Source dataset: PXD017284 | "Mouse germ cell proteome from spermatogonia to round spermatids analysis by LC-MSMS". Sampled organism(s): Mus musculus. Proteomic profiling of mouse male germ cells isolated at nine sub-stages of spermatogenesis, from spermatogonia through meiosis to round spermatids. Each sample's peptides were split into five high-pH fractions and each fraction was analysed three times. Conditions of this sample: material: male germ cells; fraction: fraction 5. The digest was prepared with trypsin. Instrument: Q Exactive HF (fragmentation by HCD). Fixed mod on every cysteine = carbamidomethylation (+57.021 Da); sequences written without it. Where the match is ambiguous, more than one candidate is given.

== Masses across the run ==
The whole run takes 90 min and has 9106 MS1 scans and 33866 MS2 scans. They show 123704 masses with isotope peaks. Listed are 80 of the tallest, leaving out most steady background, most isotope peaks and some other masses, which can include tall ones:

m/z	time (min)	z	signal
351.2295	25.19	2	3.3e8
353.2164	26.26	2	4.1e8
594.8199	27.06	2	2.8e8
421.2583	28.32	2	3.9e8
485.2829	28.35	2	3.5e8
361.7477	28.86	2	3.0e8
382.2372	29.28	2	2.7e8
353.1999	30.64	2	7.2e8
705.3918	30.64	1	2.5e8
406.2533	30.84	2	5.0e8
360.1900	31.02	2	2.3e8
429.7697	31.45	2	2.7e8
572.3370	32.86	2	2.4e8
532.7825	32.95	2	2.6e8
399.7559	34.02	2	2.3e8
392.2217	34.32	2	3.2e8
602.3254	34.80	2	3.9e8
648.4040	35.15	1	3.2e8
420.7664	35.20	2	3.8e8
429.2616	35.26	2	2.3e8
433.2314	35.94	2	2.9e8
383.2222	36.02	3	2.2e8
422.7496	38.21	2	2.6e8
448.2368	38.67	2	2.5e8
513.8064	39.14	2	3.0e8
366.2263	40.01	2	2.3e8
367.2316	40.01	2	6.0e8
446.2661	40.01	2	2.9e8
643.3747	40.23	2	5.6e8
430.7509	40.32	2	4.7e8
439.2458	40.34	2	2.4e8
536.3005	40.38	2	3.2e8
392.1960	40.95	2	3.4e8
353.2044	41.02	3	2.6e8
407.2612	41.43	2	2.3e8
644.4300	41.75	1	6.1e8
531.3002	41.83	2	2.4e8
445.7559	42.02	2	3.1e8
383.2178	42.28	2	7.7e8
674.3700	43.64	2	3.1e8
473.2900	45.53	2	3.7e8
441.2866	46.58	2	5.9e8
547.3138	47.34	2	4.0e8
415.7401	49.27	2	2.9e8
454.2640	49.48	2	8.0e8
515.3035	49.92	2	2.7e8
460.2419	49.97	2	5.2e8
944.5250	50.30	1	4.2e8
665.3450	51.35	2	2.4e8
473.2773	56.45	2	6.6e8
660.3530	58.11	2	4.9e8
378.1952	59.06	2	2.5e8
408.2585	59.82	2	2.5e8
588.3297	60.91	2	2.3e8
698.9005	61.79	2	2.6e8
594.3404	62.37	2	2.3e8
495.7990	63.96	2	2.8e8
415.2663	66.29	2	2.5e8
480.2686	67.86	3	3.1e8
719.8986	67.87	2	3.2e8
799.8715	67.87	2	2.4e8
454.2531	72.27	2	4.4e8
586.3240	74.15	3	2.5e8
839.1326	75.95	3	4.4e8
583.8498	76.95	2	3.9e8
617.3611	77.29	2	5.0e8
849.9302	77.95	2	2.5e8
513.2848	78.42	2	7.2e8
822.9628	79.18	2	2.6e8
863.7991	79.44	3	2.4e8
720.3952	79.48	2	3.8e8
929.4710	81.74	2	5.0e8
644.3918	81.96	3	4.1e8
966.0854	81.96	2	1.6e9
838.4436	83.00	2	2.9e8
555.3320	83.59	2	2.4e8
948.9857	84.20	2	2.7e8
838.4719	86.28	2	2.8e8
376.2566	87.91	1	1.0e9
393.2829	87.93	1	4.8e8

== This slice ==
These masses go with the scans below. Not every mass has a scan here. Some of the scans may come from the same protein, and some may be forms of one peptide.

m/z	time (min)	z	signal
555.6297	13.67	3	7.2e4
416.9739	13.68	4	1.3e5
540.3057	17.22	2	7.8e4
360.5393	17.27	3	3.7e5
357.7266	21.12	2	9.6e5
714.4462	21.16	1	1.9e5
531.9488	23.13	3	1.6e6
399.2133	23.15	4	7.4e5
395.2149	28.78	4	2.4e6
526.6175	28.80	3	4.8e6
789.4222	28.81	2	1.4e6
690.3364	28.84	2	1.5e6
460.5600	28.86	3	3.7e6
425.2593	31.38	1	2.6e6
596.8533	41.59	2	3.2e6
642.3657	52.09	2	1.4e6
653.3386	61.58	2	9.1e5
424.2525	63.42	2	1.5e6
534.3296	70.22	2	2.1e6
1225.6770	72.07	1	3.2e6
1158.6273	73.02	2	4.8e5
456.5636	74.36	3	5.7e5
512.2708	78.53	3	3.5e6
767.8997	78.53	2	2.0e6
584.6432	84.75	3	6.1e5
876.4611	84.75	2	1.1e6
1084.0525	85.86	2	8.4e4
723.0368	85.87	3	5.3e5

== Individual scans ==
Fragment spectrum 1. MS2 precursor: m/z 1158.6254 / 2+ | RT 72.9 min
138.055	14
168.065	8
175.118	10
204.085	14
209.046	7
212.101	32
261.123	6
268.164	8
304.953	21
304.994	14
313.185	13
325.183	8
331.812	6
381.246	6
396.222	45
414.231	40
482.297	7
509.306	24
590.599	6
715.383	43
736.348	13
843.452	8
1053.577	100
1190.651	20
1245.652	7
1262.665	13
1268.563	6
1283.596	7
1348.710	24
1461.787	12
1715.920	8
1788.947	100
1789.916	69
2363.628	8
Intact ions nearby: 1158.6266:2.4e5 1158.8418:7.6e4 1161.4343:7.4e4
Assigned peaks: 175.118 is y1 +R, 715.383 is y6, 843.452 is y7 +Q, 1053.577 is y9 +PL, 1190.651 is y10 +H, 1348.710 is y12 +SA, 1461.787 is y13 +L, 1788.947 is y16 +PTE, 313.185 is b3 +ALQ, 414.231 is b4 +T, 1262.665 is b12, 396.222 is b4-H2O, 509.306 is b5-H2O, 1245.652 is b12-NH3
Ranking:
#1 ALQTLPTELSAHPLQPLAMQR isolated at M+1 (very high, 99%)
Source protein: RNA polymerase II-associated protein 1 (Rpap1, Q80TE0)

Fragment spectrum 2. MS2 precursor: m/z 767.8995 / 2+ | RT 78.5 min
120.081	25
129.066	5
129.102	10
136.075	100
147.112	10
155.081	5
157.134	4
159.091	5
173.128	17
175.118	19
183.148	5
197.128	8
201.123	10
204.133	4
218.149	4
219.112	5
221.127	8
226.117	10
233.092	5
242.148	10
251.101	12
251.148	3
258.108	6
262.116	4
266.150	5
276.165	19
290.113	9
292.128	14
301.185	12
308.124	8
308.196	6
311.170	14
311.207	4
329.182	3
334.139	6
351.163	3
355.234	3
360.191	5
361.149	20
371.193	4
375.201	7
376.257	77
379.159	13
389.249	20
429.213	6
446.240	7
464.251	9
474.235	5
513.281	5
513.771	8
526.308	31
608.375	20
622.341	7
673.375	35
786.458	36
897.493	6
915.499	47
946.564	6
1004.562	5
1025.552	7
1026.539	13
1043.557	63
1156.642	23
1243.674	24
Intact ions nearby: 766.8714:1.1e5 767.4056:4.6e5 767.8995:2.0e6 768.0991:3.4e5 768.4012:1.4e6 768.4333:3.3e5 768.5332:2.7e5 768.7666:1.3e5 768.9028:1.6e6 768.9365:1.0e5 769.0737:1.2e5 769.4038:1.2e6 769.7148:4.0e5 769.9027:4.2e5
Assigned peaks: 175.118 is y1 +R, 276.165 is y2 +T, 389.249 is y3 +L, 526.308 is y4 +H, 673.375 is y5 +F, 786.458 is y6 +L, 915.499 is y7 +E, 1043.557 is y8 +Q, 1156.642 is y9 +L, 1243.674 is y10 +S, 622.341 is y10++, 129.066 is b2 +AG, 292.128 is b3 +Y, 379.159 is b4 +S, 897.493 is y7-H2O, 1025.552 is y8-H2O, 1026.539 is y8-NH3, 513.281 is y8-H2O++, 513.771 is y8-NH3++, 361.149 is b4-H2O, 474.235 is b5-H2O, 351.163 is a4, 173.128 is int. SL-CO, 201.123 is int. SL, 233.092 is int. YS-H2O, 242.148 is int. LQ, 251.101 is int. YS, 251.148 is int. HL, 258.108 is int. QE, 290.113 is int. GYS-H2O, 308.124 is int. GYS, 311.170 is int. SLQ-H2O, 329.182 is int. SLQ, 371.193 is int. LQE, 120.081 is F immonium, 136.075 is Y immonium
Ranking:
#1 AGYSLQELFHLTR (very high, 99%)
Source protein: RNA polymerase II-associated protein 1 (Rpap1, Q80TE0)

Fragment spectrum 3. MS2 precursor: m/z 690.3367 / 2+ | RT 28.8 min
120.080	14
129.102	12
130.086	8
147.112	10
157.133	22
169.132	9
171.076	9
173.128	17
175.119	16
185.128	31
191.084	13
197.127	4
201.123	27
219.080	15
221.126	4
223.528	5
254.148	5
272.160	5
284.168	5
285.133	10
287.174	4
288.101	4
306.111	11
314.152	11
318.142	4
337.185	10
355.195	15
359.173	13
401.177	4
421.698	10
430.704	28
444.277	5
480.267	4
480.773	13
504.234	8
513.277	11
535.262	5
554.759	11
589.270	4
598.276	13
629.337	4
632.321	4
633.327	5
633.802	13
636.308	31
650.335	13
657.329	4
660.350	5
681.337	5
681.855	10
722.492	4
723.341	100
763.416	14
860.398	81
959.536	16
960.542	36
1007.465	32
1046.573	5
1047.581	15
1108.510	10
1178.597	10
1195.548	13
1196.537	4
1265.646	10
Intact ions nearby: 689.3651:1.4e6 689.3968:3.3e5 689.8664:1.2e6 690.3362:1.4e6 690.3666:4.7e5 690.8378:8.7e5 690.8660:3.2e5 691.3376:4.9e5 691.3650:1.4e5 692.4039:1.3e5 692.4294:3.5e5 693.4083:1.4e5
Assigned peaks: 175.119 is y1 +R, 535.262 is y4 +SCL, 636.308 is y5 +T, 723.341 is y6 +S, 860.398 is y7 +H, 430.704 is y7++, 1007.465 is y8 +F, 504.234 is y8++, 1108.510 is y9 +T, 554.759 is y9++, 1195.548 is y10 +S, 598.276 is y10++, 633.802 is y11++ +A, 185.128 is b2 +LA, 272.160 is b3 +S, 657.329 is b6 +TFH, 421.698 is y7-H2O++, 589.270 is y10-H2O++, 254.148 is b3-H2O, 355.195 is b4-H2O, 157.133 is a2, 629.337 is a6, 681.337 is prec-H2O++, 285.133 is int. FH, 120.080 is F immonium
Ranking:
#1 LASTFHSTSCLR (very high, 99%)
Source protein: Ubiquitin-associated protein 1 (Ubap1, Q8BH48)
Likely co-fragmented peptide: ISMSPVLHTQHK, 2+, precursor 689.36. Ions: 147.112 is y1, 201.123 is b2, 284.168 is y2, 513.277 is y4, 650.335 is y5, 763.416 is y6, 959.536 is y8, 1046.573 is y9

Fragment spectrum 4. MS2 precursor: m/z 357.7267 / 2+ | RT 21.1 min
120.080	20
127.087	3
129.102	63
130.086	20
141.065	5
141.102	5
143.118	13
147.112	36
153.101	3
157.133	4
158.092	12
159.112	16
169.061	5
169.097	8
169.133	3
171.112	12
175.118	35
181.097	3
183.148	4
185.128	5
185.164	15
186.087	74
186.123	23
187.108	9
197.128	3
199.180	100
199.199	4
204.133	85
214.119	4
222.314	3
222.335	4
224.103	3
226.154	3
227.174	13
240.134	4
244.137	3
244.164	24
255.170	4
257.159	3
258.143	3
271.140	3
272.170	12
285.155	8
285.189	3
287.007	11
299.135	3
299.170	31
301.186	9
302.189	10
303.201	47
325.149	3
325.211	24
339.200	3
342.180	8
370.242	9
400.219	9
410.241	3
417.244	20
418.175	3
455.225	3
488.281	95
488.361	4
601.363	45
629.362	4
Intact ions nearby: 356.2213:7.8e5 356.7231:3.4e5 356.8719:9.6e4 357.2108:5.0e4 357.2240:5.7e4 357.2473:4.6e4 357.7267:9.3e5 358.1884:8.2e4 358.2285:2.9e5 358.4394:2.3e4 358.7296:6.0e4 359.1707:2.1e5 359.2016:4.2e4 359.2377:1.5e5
Assigned peaks: 147.112 is y1 +K, 204.133 is y2 +G, 303.201 is y3 +V, 417.244 is y4 +N, 488.281 is y5 +A, 601.363 is y6 +I, 301.186 is y6++, 227.174 is b2 +II, 129.102 is y1-H2O, 130.086 is y1-NH3, 186.123 is y2-H2O, 187.108 is y2-NH3, 285.189 is y3-H2O, 400.219 is y4-NH3, 199.180 is a2, 157.133 is int. IA-CO, 158.092 is int. AN-CO, 185.128 is int. IA, 186.087 is int. AN, 214.119 is int. NV, 271.140 is int. NVG, 285.155 is int. ANV, 299.170 is int. IAN
Ranking:
#1 IIANVGK (very high, 99%)
Source protein: Protein mono-ADP-ribosyltransferase PARP9 (Parp9, Q8CAS9)

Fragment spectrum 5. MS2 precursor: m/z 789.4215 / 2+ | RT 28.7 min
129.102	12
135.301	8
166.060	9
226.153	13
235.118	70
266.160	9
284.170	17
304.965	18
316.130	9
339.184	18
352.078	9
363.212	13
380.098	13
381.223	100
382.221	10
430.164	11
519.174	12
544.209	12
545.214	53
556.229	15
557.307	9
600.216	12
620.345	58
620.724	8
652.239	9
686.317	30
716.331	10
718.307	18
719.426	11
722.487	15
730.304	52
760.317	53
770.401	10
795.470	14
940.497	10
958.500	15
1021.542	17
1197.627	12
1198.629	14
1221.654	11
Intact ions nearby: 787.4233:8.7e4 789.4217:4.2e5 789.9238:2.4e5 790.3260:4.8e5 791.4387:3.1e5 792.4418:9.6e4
Assigned peaks: 284.170 is y2 +HK, 381.223 is y3 +P, 620.345 is y6 +PAA, 719.426 is y7 +V, 1021.542 is y11, 1221.654 is y13 +SL, 226.153 is b2 +KP, 557.307 is b5 +MSL, 958.500 is b10, 1197.627 is b13 +PAA, 129.102 is y1-H2O, 266.160 is y2-H2O, 363.212 is y3-H2O, 339.184 is b3-H2O, 940.497 is b10-H2O, 316.130 is int. PMS, 1198.629 is b13 M+1
Ranking:
#1 KPMSLASGSVPAAPHK (high, 90%)
Source protein: Microtubule-associated protein 4 (Map4, P27546)

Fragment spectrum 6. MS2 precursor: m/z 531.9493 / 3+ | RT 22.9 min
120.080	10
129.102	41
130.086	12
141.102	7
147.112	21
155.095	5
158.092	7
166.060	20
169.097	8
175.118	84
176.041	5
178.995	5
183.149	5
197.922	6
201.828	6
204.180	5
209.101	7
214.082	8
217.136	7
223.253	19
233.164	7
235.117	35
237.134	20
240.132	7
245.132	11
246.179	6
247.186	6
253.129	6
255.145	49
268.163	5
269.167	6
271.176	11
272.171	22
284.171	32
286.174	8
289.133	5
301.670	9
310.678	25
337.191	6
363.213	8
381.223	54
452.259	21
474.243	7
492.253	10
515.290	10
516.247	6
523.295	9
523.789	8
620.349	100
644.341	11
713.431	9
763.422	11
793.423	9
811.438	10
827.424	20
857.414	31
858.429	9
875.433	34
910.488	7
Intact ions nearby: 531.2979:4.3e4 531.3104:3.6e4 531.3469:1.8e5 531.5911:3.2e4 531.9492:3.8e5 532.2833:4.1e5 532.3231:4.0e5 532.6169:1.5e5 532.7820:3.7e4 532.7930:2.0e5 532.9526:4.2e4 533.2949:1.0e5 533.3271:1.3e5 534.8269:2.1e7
Against scan 5, this peptide measures about 16.00 Da heavier. Recurring here: that scan's y2, y3 and y6.
Assigned peaks: 147.112 is y1 +K, 284.171 is y2 +H, 381.223 is y3 +P, 452.259 is y4 +A, 523.295 is y5 +A, 620.349 is y6 +P, 310.678 is y6++, 644.341 is b6, 875.433 is b9 +SGS, 129.102 is y1-H2O, 130.086 is y1-NH3, 363.213 is y3-H2O, 857.414 is b9-H2O, 240.132 is int. PAA, 268.163 is int. VPA, 474.243 is int. PAAPH, 516.247 is int. PM[+15.9949]SLA
Ranking:
#1 KPM[+15.9949]SLASGSVPAAPHK (very high, 99%)
Source protein: Microtubule-associated protein 4 (Map4, P27546)

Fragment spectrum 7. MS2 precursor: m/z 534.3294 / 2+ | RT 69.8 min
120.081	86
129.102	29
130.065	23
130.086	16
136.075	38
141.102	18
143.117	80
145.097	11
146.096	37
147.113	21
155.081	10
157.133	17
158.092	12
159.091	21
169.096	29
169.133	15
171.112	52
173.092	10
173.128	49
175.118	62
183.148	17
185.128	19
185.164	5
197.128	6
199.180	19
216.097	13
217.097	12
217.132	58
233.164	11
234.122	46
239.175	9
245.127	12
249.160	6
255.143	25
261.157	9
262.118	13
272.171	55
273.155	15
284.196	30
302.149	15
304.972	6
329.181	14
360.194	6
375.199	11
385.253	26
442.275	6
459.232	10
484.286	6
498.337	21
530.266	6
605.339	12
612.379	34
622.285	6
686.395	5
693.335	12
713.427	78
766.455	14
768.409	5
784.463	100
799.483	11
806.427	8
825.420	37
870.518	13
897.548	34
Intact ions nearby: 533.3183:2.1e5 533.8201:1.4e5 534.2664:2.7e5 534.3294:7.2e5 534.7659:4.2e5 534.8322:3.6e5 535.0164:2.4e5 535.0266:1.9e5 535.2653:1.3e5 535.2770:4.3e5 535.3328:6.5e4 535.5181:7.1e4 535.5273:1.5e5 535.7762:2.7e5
Assigned peaks: 175.118 is y1 +R, 272.171 is y2 +P, 385.253 is y3 +L, 498.337 is y4 +L, 612.379 is y5 +N, 713.427 is y6 +T, 784.463 is y7 +A, 897.548 is y8 +L, 171.112 is b2 +GL, 284.196 is b3 +L, 158.092 is y1-NH3, 255.143 is y2-NH3, 766.455 is y7-H2O, 143.117 is a2, 145.097 is int. AT-CO, 155.081 is int. AT-H2O, 157.133 is int. LA-CO, 173.092 is int. AT, 185.128 is int. LA, 216.097 is int. TN, 329.181 is int. TNL
Ranking:
#1 GLLATNLLPR (very high, 99%)
Source protein: RNA polymerase II-associated protein 1 (Rpap1, Q80TE0)

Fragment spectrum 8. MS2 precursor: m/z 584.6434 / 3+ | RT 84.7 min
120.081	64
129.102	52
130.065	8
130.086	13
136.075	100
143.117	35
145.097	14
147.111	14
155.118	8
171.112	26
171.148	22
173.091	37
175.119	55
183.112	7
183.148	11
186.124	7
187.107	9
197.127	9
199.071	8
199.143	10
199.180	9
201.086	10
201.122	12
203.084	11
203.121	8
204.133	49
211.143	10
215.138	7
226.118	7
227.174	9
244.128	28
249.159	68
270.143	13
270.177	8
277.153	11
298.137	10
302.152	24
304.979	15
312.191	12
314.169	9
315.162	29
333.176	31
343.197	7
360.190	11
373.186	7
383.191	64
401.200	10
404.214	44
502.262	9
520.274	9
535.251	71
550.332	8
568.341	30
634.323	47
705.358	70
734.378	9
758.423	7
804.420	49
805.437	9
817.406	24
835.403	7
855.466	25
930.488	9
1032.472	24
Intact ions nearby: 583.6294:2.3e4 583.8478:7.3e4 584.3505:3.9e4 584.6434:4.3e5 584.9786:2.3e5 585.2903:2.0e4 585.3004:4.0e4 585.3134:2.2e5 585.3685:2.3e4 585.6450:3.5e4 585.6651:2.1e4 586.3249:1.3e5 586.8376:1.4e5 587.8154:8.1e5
Assigned peaks: 147.111 is y1 +K, 204.133 is y2 +G, 333.176 is y3 +E, 404.214 is y4 +A, 535.251 is y5 +M, 634.323 is y6 +V, 705.358 is y7 +A, 804.420 is y8 +V, 277.153 is b2 +LY, 520.274 is b5 +TAA, 734.378 is b7 +VD, 835.403 is b8 +T, 129.102 is y1-H2O, 130.086 is y1-NH3, 186.124 is y2-H2O, 187.107 is y2-NH3, 315.162 is y3-H2O, 360.190 is b3-H2O, 502.262 is b5-H2O, 817.406 is b8-H2O, 930.488 is b9-H2O, 249.159 is a2, 143.117 is int. AV-CO, 145.097 is int. TA-CO, 171.112 is int. AV, 173.091 is int. TA, 197.127 is int. TI-H2O, 201.086 is int. AE, 203.084 is int. MA, 215.138 is int. TI, 226.118 is int. TAA-H2O, 244.128 is int. TAA, 302.152 is int. AVM, 343.197 is int. TAAV, 373.186 is int. AVMA, 136.075 is Y immonium
Ranking:
#1 LYTAAVDTIVAVMAEGK (very high, 99%)
Source protein: Malignant T-cell-amplified sequence 2 (Mcts2, Q9CQ21)

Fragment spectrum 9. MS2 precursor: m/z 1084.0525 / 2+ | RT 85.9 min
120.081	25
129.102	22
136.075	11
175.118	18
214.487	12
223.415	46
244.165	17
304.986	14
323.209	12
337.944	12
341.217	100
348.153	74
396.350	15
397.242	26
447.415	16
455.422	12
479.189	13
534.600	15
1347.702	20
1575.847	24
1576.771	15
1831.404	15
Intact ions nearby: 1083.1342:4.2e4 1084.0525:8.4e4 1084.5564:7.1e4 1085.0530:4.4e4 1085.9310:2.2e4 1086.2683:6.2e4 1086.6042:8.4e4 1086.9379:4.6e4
Assigned peaks: 244.165 is y2 +PK, 341.217 is y3 +P, 1347.702 is y12, 1575.847 is y14 +DL, 348.153 is b3 +FEA, 479.189 is b4 +M, 129.102 is y1-H2O, 323.209 is y3-H2O, 120.081 is F immonium
Ranking:
#1 FEAMLDLMQQLQALGHPPK (high, 90%)
Source protein: Peroxisomal biogenesis factor 19 (Pex19, Q8VCI5)

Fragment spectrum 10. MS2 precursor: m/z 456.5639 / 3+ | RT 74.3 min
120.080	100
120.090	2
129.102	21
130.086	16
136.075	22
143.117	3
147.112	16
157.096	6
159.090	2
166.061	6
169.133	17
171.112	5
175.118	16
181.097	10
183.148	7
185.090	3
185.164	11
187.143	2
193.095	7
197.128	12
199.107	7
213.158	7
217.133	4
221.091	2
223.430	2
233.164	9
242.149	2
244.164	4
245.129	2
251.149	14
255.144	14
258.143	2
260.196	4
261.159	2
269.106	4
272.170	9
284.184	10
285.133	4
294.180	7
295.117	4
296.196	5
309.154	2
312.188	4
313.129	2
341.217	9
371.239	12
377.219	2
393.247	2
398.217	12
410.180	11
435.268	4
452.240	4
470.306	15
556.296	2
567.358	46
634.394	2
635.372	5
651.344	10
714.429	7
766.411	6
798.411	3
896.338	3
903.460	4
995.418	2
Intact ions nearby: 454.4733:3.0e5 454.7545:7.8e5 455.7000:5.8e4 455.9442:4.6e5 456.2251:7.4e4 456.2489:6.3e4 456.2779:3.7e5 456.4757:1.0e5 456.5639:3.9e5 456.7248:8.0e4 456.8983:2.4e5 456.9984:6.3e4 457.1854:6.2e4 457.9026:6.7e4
Assigned peaks: 147.112 is y1 +K, 260.196 is y2 +L, 635.372 is y5 +FEV, 766.411 is y6 +M, 452.240 is y7++ +H, 171.112 is b2 +IG, 129.102 is y1-H2O, 130.086 is y1-NH3, 143.117 is a2, 120.080 is F immonium, 136.075 is Y immonium
Ranking:
#1 IGYMHMFEVLK (very high, 99%)
Source protein: Neurobeachin like 1 (Nbeal1, E9PYP2)

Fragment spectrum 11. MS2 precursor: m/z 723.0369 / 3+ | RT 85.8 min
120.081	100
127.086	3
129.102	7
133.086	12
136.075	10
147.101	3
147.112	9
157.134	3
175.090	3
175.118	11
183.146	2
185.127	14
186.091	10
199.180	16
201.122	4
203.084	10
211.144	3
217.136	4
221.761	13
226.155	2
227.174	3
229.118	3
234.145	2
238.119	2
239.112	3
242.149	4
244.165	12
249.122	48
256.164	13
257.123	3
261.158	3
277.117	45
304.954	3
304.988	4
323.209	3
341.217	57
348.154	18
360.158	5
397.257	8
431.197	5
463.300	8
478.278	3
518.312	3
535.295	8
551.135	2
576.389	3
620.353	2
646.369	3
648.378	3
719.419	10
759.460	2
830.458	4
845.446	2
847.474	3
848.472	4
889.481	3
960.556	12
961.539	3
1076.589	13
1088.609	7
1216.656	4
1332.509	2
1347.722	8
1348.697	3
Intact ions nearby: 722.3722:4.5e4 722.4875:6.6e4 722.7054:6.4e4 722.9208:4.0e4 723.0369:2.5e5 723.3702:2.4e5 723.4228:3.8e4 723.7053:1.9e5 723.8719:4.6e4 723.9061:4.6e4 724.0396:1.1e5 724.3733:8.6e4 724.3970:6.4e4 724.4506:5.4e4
Same neutral mass as scan 9, in a different charge state and at about the same time. The peaks in common include that scan's b3, y2, y3 and y12.
Assigned peaks: 147.112 is y1 +K, 244.165 is y2 +P, 341.217 is y3 +P, 478.278 is y4 +H, 535.295 is y5 +G, 648.378 is y6 +L, 719.419 is y7 +A, 847.474 is y8 +Q, 960.556 is y9 +L, 1088.609 is y10 +Q, 1347.722 is y12 +MQ, 277.117 is b2 +FE, 348.154 is b3 +A, 129.102 is y1-H2O, 226.155 is y2-H2O, 323.209 is y3-H2O, 830.458 is y8-NH3, 249.122 is a2, 157.134 is int. AL-CO, 175.090 is int. AM-CO, 185.127 is int. AL, 201.122 is int. LD-CO, 203.084 is int. AM, 229.118 is int. LD, 242.149 is int. QL, 257.123 is int. QQ, 360.158 is int. MLD, 431.197 is int. AMLD, 120.081 is F immonium
Ranking:
#1 FEAMLDLMQQLQALGHPPK (very high, 99%)
Source protein: Peroxisomal biogenesis factor 19 (Pex19, Q8VCI5)

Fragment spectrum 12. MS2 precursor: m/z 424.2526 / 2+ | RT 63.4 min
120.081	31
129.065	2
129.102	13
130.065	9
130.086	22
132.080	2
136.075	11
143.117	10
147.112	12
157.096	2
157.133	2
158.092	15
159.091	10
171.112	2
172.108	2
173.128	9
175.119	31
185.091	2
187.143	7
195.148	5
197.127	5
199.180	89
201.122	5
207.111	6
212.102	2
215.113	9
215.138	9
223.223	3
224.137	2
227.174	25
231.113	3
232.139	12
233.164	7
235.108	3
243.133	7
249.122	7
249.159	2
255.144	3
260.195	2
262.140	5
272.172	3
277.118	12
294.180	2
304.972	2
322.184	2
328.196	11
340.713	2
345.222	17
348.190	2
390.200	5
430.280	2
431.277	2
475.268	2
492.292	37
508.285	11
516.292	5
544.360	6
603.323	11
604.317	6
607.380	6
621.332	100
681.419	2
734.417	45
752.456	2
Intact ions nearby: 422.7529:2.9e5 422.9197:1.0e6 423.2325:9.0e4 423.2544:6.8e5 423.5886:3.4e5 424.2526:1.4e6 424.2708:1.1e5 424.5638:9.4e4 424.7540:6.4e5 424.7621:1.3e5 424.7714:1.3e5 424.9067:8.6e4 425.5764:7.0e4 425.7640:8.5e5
Assigned peaks: 175.119 is y1 +R, 232.139 is y2 +G, 345.222 is y3 +I, 492.292 is y4 +F, 621.332 is y5 +E, 734.417 is y6 +L, 227.174 is b2 +LL, 158.092 is y1-NH3, 215.113 is y2-NH3, 328.196 is y3-NH3, 475.268 is y4-NH3, 603.323 is y5-H2O, 199.180 is a2, 143.117 is int. IG-CO, 171.112 is int. IG, 215.138 is int. LE-CO, 243.133 is int. LE, 249.122 is int. EF-CO, 277.118 is int. EF, 390.200 is int. LEF, 120.081 is F immonium
Ranking:
#1 LLEFIGR (high, 95%)
Source protein: Neurobeachin like 1 (Nbeal1, E9PYP2)

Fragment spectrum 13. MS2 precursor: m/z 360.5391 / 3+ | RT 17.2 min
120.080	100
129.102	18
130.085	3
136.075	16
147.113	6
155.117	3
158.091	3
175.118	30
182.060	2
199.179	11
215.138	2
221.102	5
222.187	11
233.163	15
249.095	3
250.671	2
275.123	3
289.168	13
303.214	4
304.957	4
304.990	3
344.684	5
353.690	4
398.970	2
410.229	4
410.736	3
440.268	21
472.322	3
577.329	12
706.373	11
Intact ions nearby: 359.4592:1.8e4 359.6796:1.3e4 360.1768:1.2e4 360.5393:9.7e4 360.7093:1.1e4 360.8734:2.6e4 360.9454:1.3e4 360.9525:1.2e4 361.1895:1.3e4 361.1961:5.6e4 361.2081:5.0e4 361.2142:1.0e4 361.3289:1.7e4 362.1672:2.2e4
Assigned peaks: 175.118 is y1 +R, 303.214 is y2 +K, 440.268 is y3 +H, 577.329 is y4 +H, 289.168 is y4++, 706.373 is y5 +E, 353.690 is y5++, 410.229 is y6++ +L, 158.091 is y1-NH3, 344.684 is y5-H2O++, 233.163 is a2, 275.123 is int. HH, 120.080 is F immonium
Ranking:
#1 FLLEHHKR (very high, 99%)
Source protein: DCN1-like protein 1 (Dcun1d1, Q9QZ73) (or a close relative)

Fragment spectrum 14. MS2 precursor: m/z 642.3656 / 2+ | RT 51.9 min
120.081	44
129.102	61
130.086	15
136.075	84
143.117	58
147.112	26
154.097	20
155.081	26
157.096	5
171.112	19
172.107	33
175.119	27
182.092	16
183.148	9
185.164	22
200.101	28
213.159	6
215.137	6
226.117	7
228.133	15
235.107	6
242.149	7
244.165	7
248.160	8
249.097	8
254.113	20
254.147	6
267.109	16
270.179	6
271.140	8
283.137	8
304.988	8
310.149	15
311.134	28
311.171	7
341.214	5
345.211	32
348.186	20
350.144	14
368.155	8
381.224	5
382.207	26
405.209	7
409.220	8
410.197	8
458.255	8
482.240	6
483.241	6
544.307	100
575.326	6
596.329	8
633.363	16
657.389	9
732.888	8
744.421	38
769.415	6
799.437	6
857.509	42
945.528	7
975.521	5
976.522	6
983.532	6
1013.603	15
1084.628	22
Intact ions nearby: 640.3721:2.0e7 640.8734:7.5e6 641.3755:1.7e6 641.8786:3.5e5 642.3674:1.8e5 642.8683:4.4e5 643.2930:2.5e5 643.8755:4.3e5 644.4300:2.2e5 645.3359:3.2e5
Assigned peaks: 147.112 is y1 +K, 348.186 is y4 +GGS, 544.307 is y6 +PV, 657.389 is y7 +L, 744.421 is y8 +S, 857.509 is y9 +I, 1013.603 is y11 +GV, 1084.628 is y12 +A, 200.101 is b2 +QA, 271.140 is b3 +A, 129.102 is y1-H2O, 130.086 is y1-NH3, 182.092 is b2-H2O, 254.113 is b3-NH3, 310.149 is b4-H2O, 311.134 is b4-NH3, 409.220 is b5-H2O, 410.197 is b5-NH3, 172.107 is a2, 633.363 is prec-H2O++, 157.096 is int. GV, 185.164 is int. VI-CO, 213.159 is int. VI, 228.133 is int. AGV, 254.147 is int. PVG, 270.179 is int. GVI, 311.171 is int. PVGG, 341.214 is int. AGVI
Ranking:
#1 QAAGVISLPVGGSK (very high, 99%)
Source protein: Putative RNA-binding protein 15B (Rbm15b, Q6PHZ5)

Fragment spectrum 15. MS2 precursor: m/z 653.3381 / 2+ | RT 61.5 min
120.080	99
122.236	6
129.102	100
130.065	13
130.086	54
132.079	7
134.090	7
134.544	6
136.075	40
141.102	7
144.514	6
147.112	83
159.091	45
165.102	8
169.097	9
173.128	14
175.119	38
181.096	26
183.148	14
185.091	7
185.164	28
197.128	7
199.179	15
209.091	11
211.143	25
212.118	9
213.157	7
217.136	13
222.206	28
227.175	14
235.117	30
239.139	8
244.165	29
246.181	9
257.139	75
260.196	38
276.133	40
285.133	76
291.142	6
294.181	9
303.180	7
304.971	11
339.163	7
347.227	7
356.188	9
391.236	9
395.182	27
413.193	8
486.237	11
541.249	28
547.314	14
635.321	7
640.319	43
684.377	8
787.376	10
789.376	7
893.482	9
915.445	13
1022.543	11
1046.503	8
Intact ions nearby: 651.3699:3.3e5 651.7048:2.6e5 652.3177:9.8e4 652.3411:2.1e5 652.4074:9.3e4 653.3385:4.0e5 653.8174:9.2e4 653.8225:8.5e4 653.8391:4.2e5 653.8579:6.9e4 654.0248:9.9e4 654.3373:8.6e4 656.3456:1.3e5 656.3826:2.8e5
Assigned peaks: 147.112 is y1 +K, 260.196 is y2 +L, 391.236 is y3 +M, 893.482 is y7, 285.133 is b2 +HF, 413.193 is b3 +Q, 541.249 is b4 +Q, 640.319 is b5 +V, 787.376 is b6 +F, 915.445 is b7 +Q, 129.102 is y1-H2O, 130.086 is y1-NH3, 395.182 is b3-H2O, 257.139 is a2, 276.133 is int. FQ, 120.080 is F immonium
Ranking:
#1 HFQQVFQMLK (very high, 99%)
Source protein: Probable arginine--tRNA ligase, mitochondrial (Rars2, Q3U186)

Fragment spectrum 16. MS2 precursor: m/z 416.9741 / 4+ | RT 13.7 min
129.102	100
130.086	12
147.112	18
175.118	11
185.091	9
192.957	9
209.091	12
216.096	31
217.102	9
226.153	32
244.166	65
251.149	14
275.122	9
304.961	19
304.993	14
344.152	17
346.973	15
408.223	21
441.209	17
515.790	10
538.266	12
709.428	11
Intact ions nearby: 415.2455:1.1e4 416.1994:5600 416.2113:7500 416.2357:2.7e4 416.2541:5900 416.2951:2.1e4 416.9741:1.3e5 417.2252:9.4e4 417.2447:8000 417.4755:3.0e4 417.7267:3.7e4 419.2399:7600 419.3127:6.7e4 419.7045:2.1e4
Assigned peaks: 147.112 is y1 +K, 244.166 is y2 +P, 709.428 is y6, 515.790 is y9++ +PSH, 216.096 is b2 +SQ, 344.152 is b3 +Q, 441.209 is b4 +P, 538.266 is b5 +P, 129.102 is y1-H2O, 130.086 is y1-NH3, 226.153 is y2-H2O, 185.091 is int. PS, 251.149 is int. HL, 275.122 is int. HH, 217.102 is b2 M+1
Ranking:
#1 SQQPPPPSHHLSKPK (very high, 99%)
Source protein: Adenylate cyclase type 7 (Adcy7, P51829)

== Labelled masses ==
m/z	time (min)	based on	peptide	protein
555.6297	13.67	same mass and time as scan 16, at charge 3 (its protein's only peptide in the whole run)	SQQPPPPSHHLSKPK	Adcy7 (rests on one peptide)
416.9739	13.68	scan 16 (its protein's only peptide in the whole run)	SQQPPPPSHHLSKPK	Adcy7 (rests on one peptide)
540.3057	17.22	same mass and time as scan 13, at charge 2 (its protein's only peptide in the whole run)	FLLEHHKR	Dcun1d1 (or a close relative) (rests on one peptide)
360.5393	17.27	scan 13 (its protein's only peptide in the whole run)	FLLEHHKR	Dcun1d1 (or a close relative) (rests on one peptide)
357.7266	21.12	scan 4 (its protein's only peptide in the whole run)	IIANVGK	Parp9 (rests on one peptide)
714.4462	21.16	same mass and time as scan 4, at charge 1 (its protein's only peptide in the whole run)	IIANVGK	Parp9 (rests on one peptide)
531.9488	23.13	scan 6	KPM[+15.9949]SLASGSVPAAPHK	Map4
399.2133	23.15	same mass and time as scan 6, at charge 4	KPM[+15.9949]SLASGSVPAAPHK	Map4
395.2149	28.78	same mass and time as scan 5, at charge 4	KPMSLASGSVPAAPHK	Map4
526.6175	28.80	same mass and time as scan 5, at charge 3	KPMSLASGSVPAAPHK	Map4
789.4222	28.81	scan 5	KPMSLASGSVPAAPHK	Map4
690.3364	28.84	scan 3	LASTFHSTSCLR	Ubap1
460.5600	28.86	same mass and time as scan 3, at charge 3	LASTFHSTSCLR	Ubap1
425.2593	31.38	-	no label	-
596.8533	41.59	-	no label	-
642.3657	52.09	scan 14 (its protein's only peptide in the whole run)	QAAGVISLPVGGSK	Rbm15b (rests on one peptide)
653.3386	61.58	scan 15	HFQQVFQMLK	Rars2
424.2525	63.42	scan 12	LLEFIGR	Nbeal1
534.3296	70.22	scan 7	GLLATNLLPR	Rpap1
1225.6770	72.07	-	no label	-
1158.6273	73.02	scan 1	ALQTLPTELSAHPLQPLAMQR isolated at M+1	Rpap1
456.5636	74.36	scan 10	IGYMHMFEVLK	Nbeal1
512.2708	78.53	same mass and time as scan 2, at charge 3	AGYSLQELFHLTR	Rpap1
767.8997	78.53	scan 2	AGYSLQELFHLTR	Rpap1
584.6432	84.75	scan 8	LYTAAVDTIVAVMAEGK	Mcts2
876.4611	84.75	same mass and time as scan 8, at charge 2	LYTAAVDTIVAVMAEGK	Mcts2
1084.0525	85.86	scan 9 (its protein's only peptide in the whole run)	FEAMLDLMQQLQALGHPPK	Pex19 (rests on one peptide)
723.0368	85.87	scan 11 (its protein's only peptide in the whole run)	FEAMLDLMQQLQALGHPPK	Pex19 (rests on one peptide)

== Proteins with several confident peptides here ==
- Scans 1, 2 and 7: 3 peptides of RNA polymerase II-associated protein 1 (Rpap1, Q80TE0). These scans cover residues 404-416, 554-563 and 717-737 of its 1409 residues.
- Scans 10 and 12: 2 peptides of Neurobeachin like 1 (Nbeal1, E9PYP2). These scans cover residues 401-411 and 1572-1578 of its 2688 residues.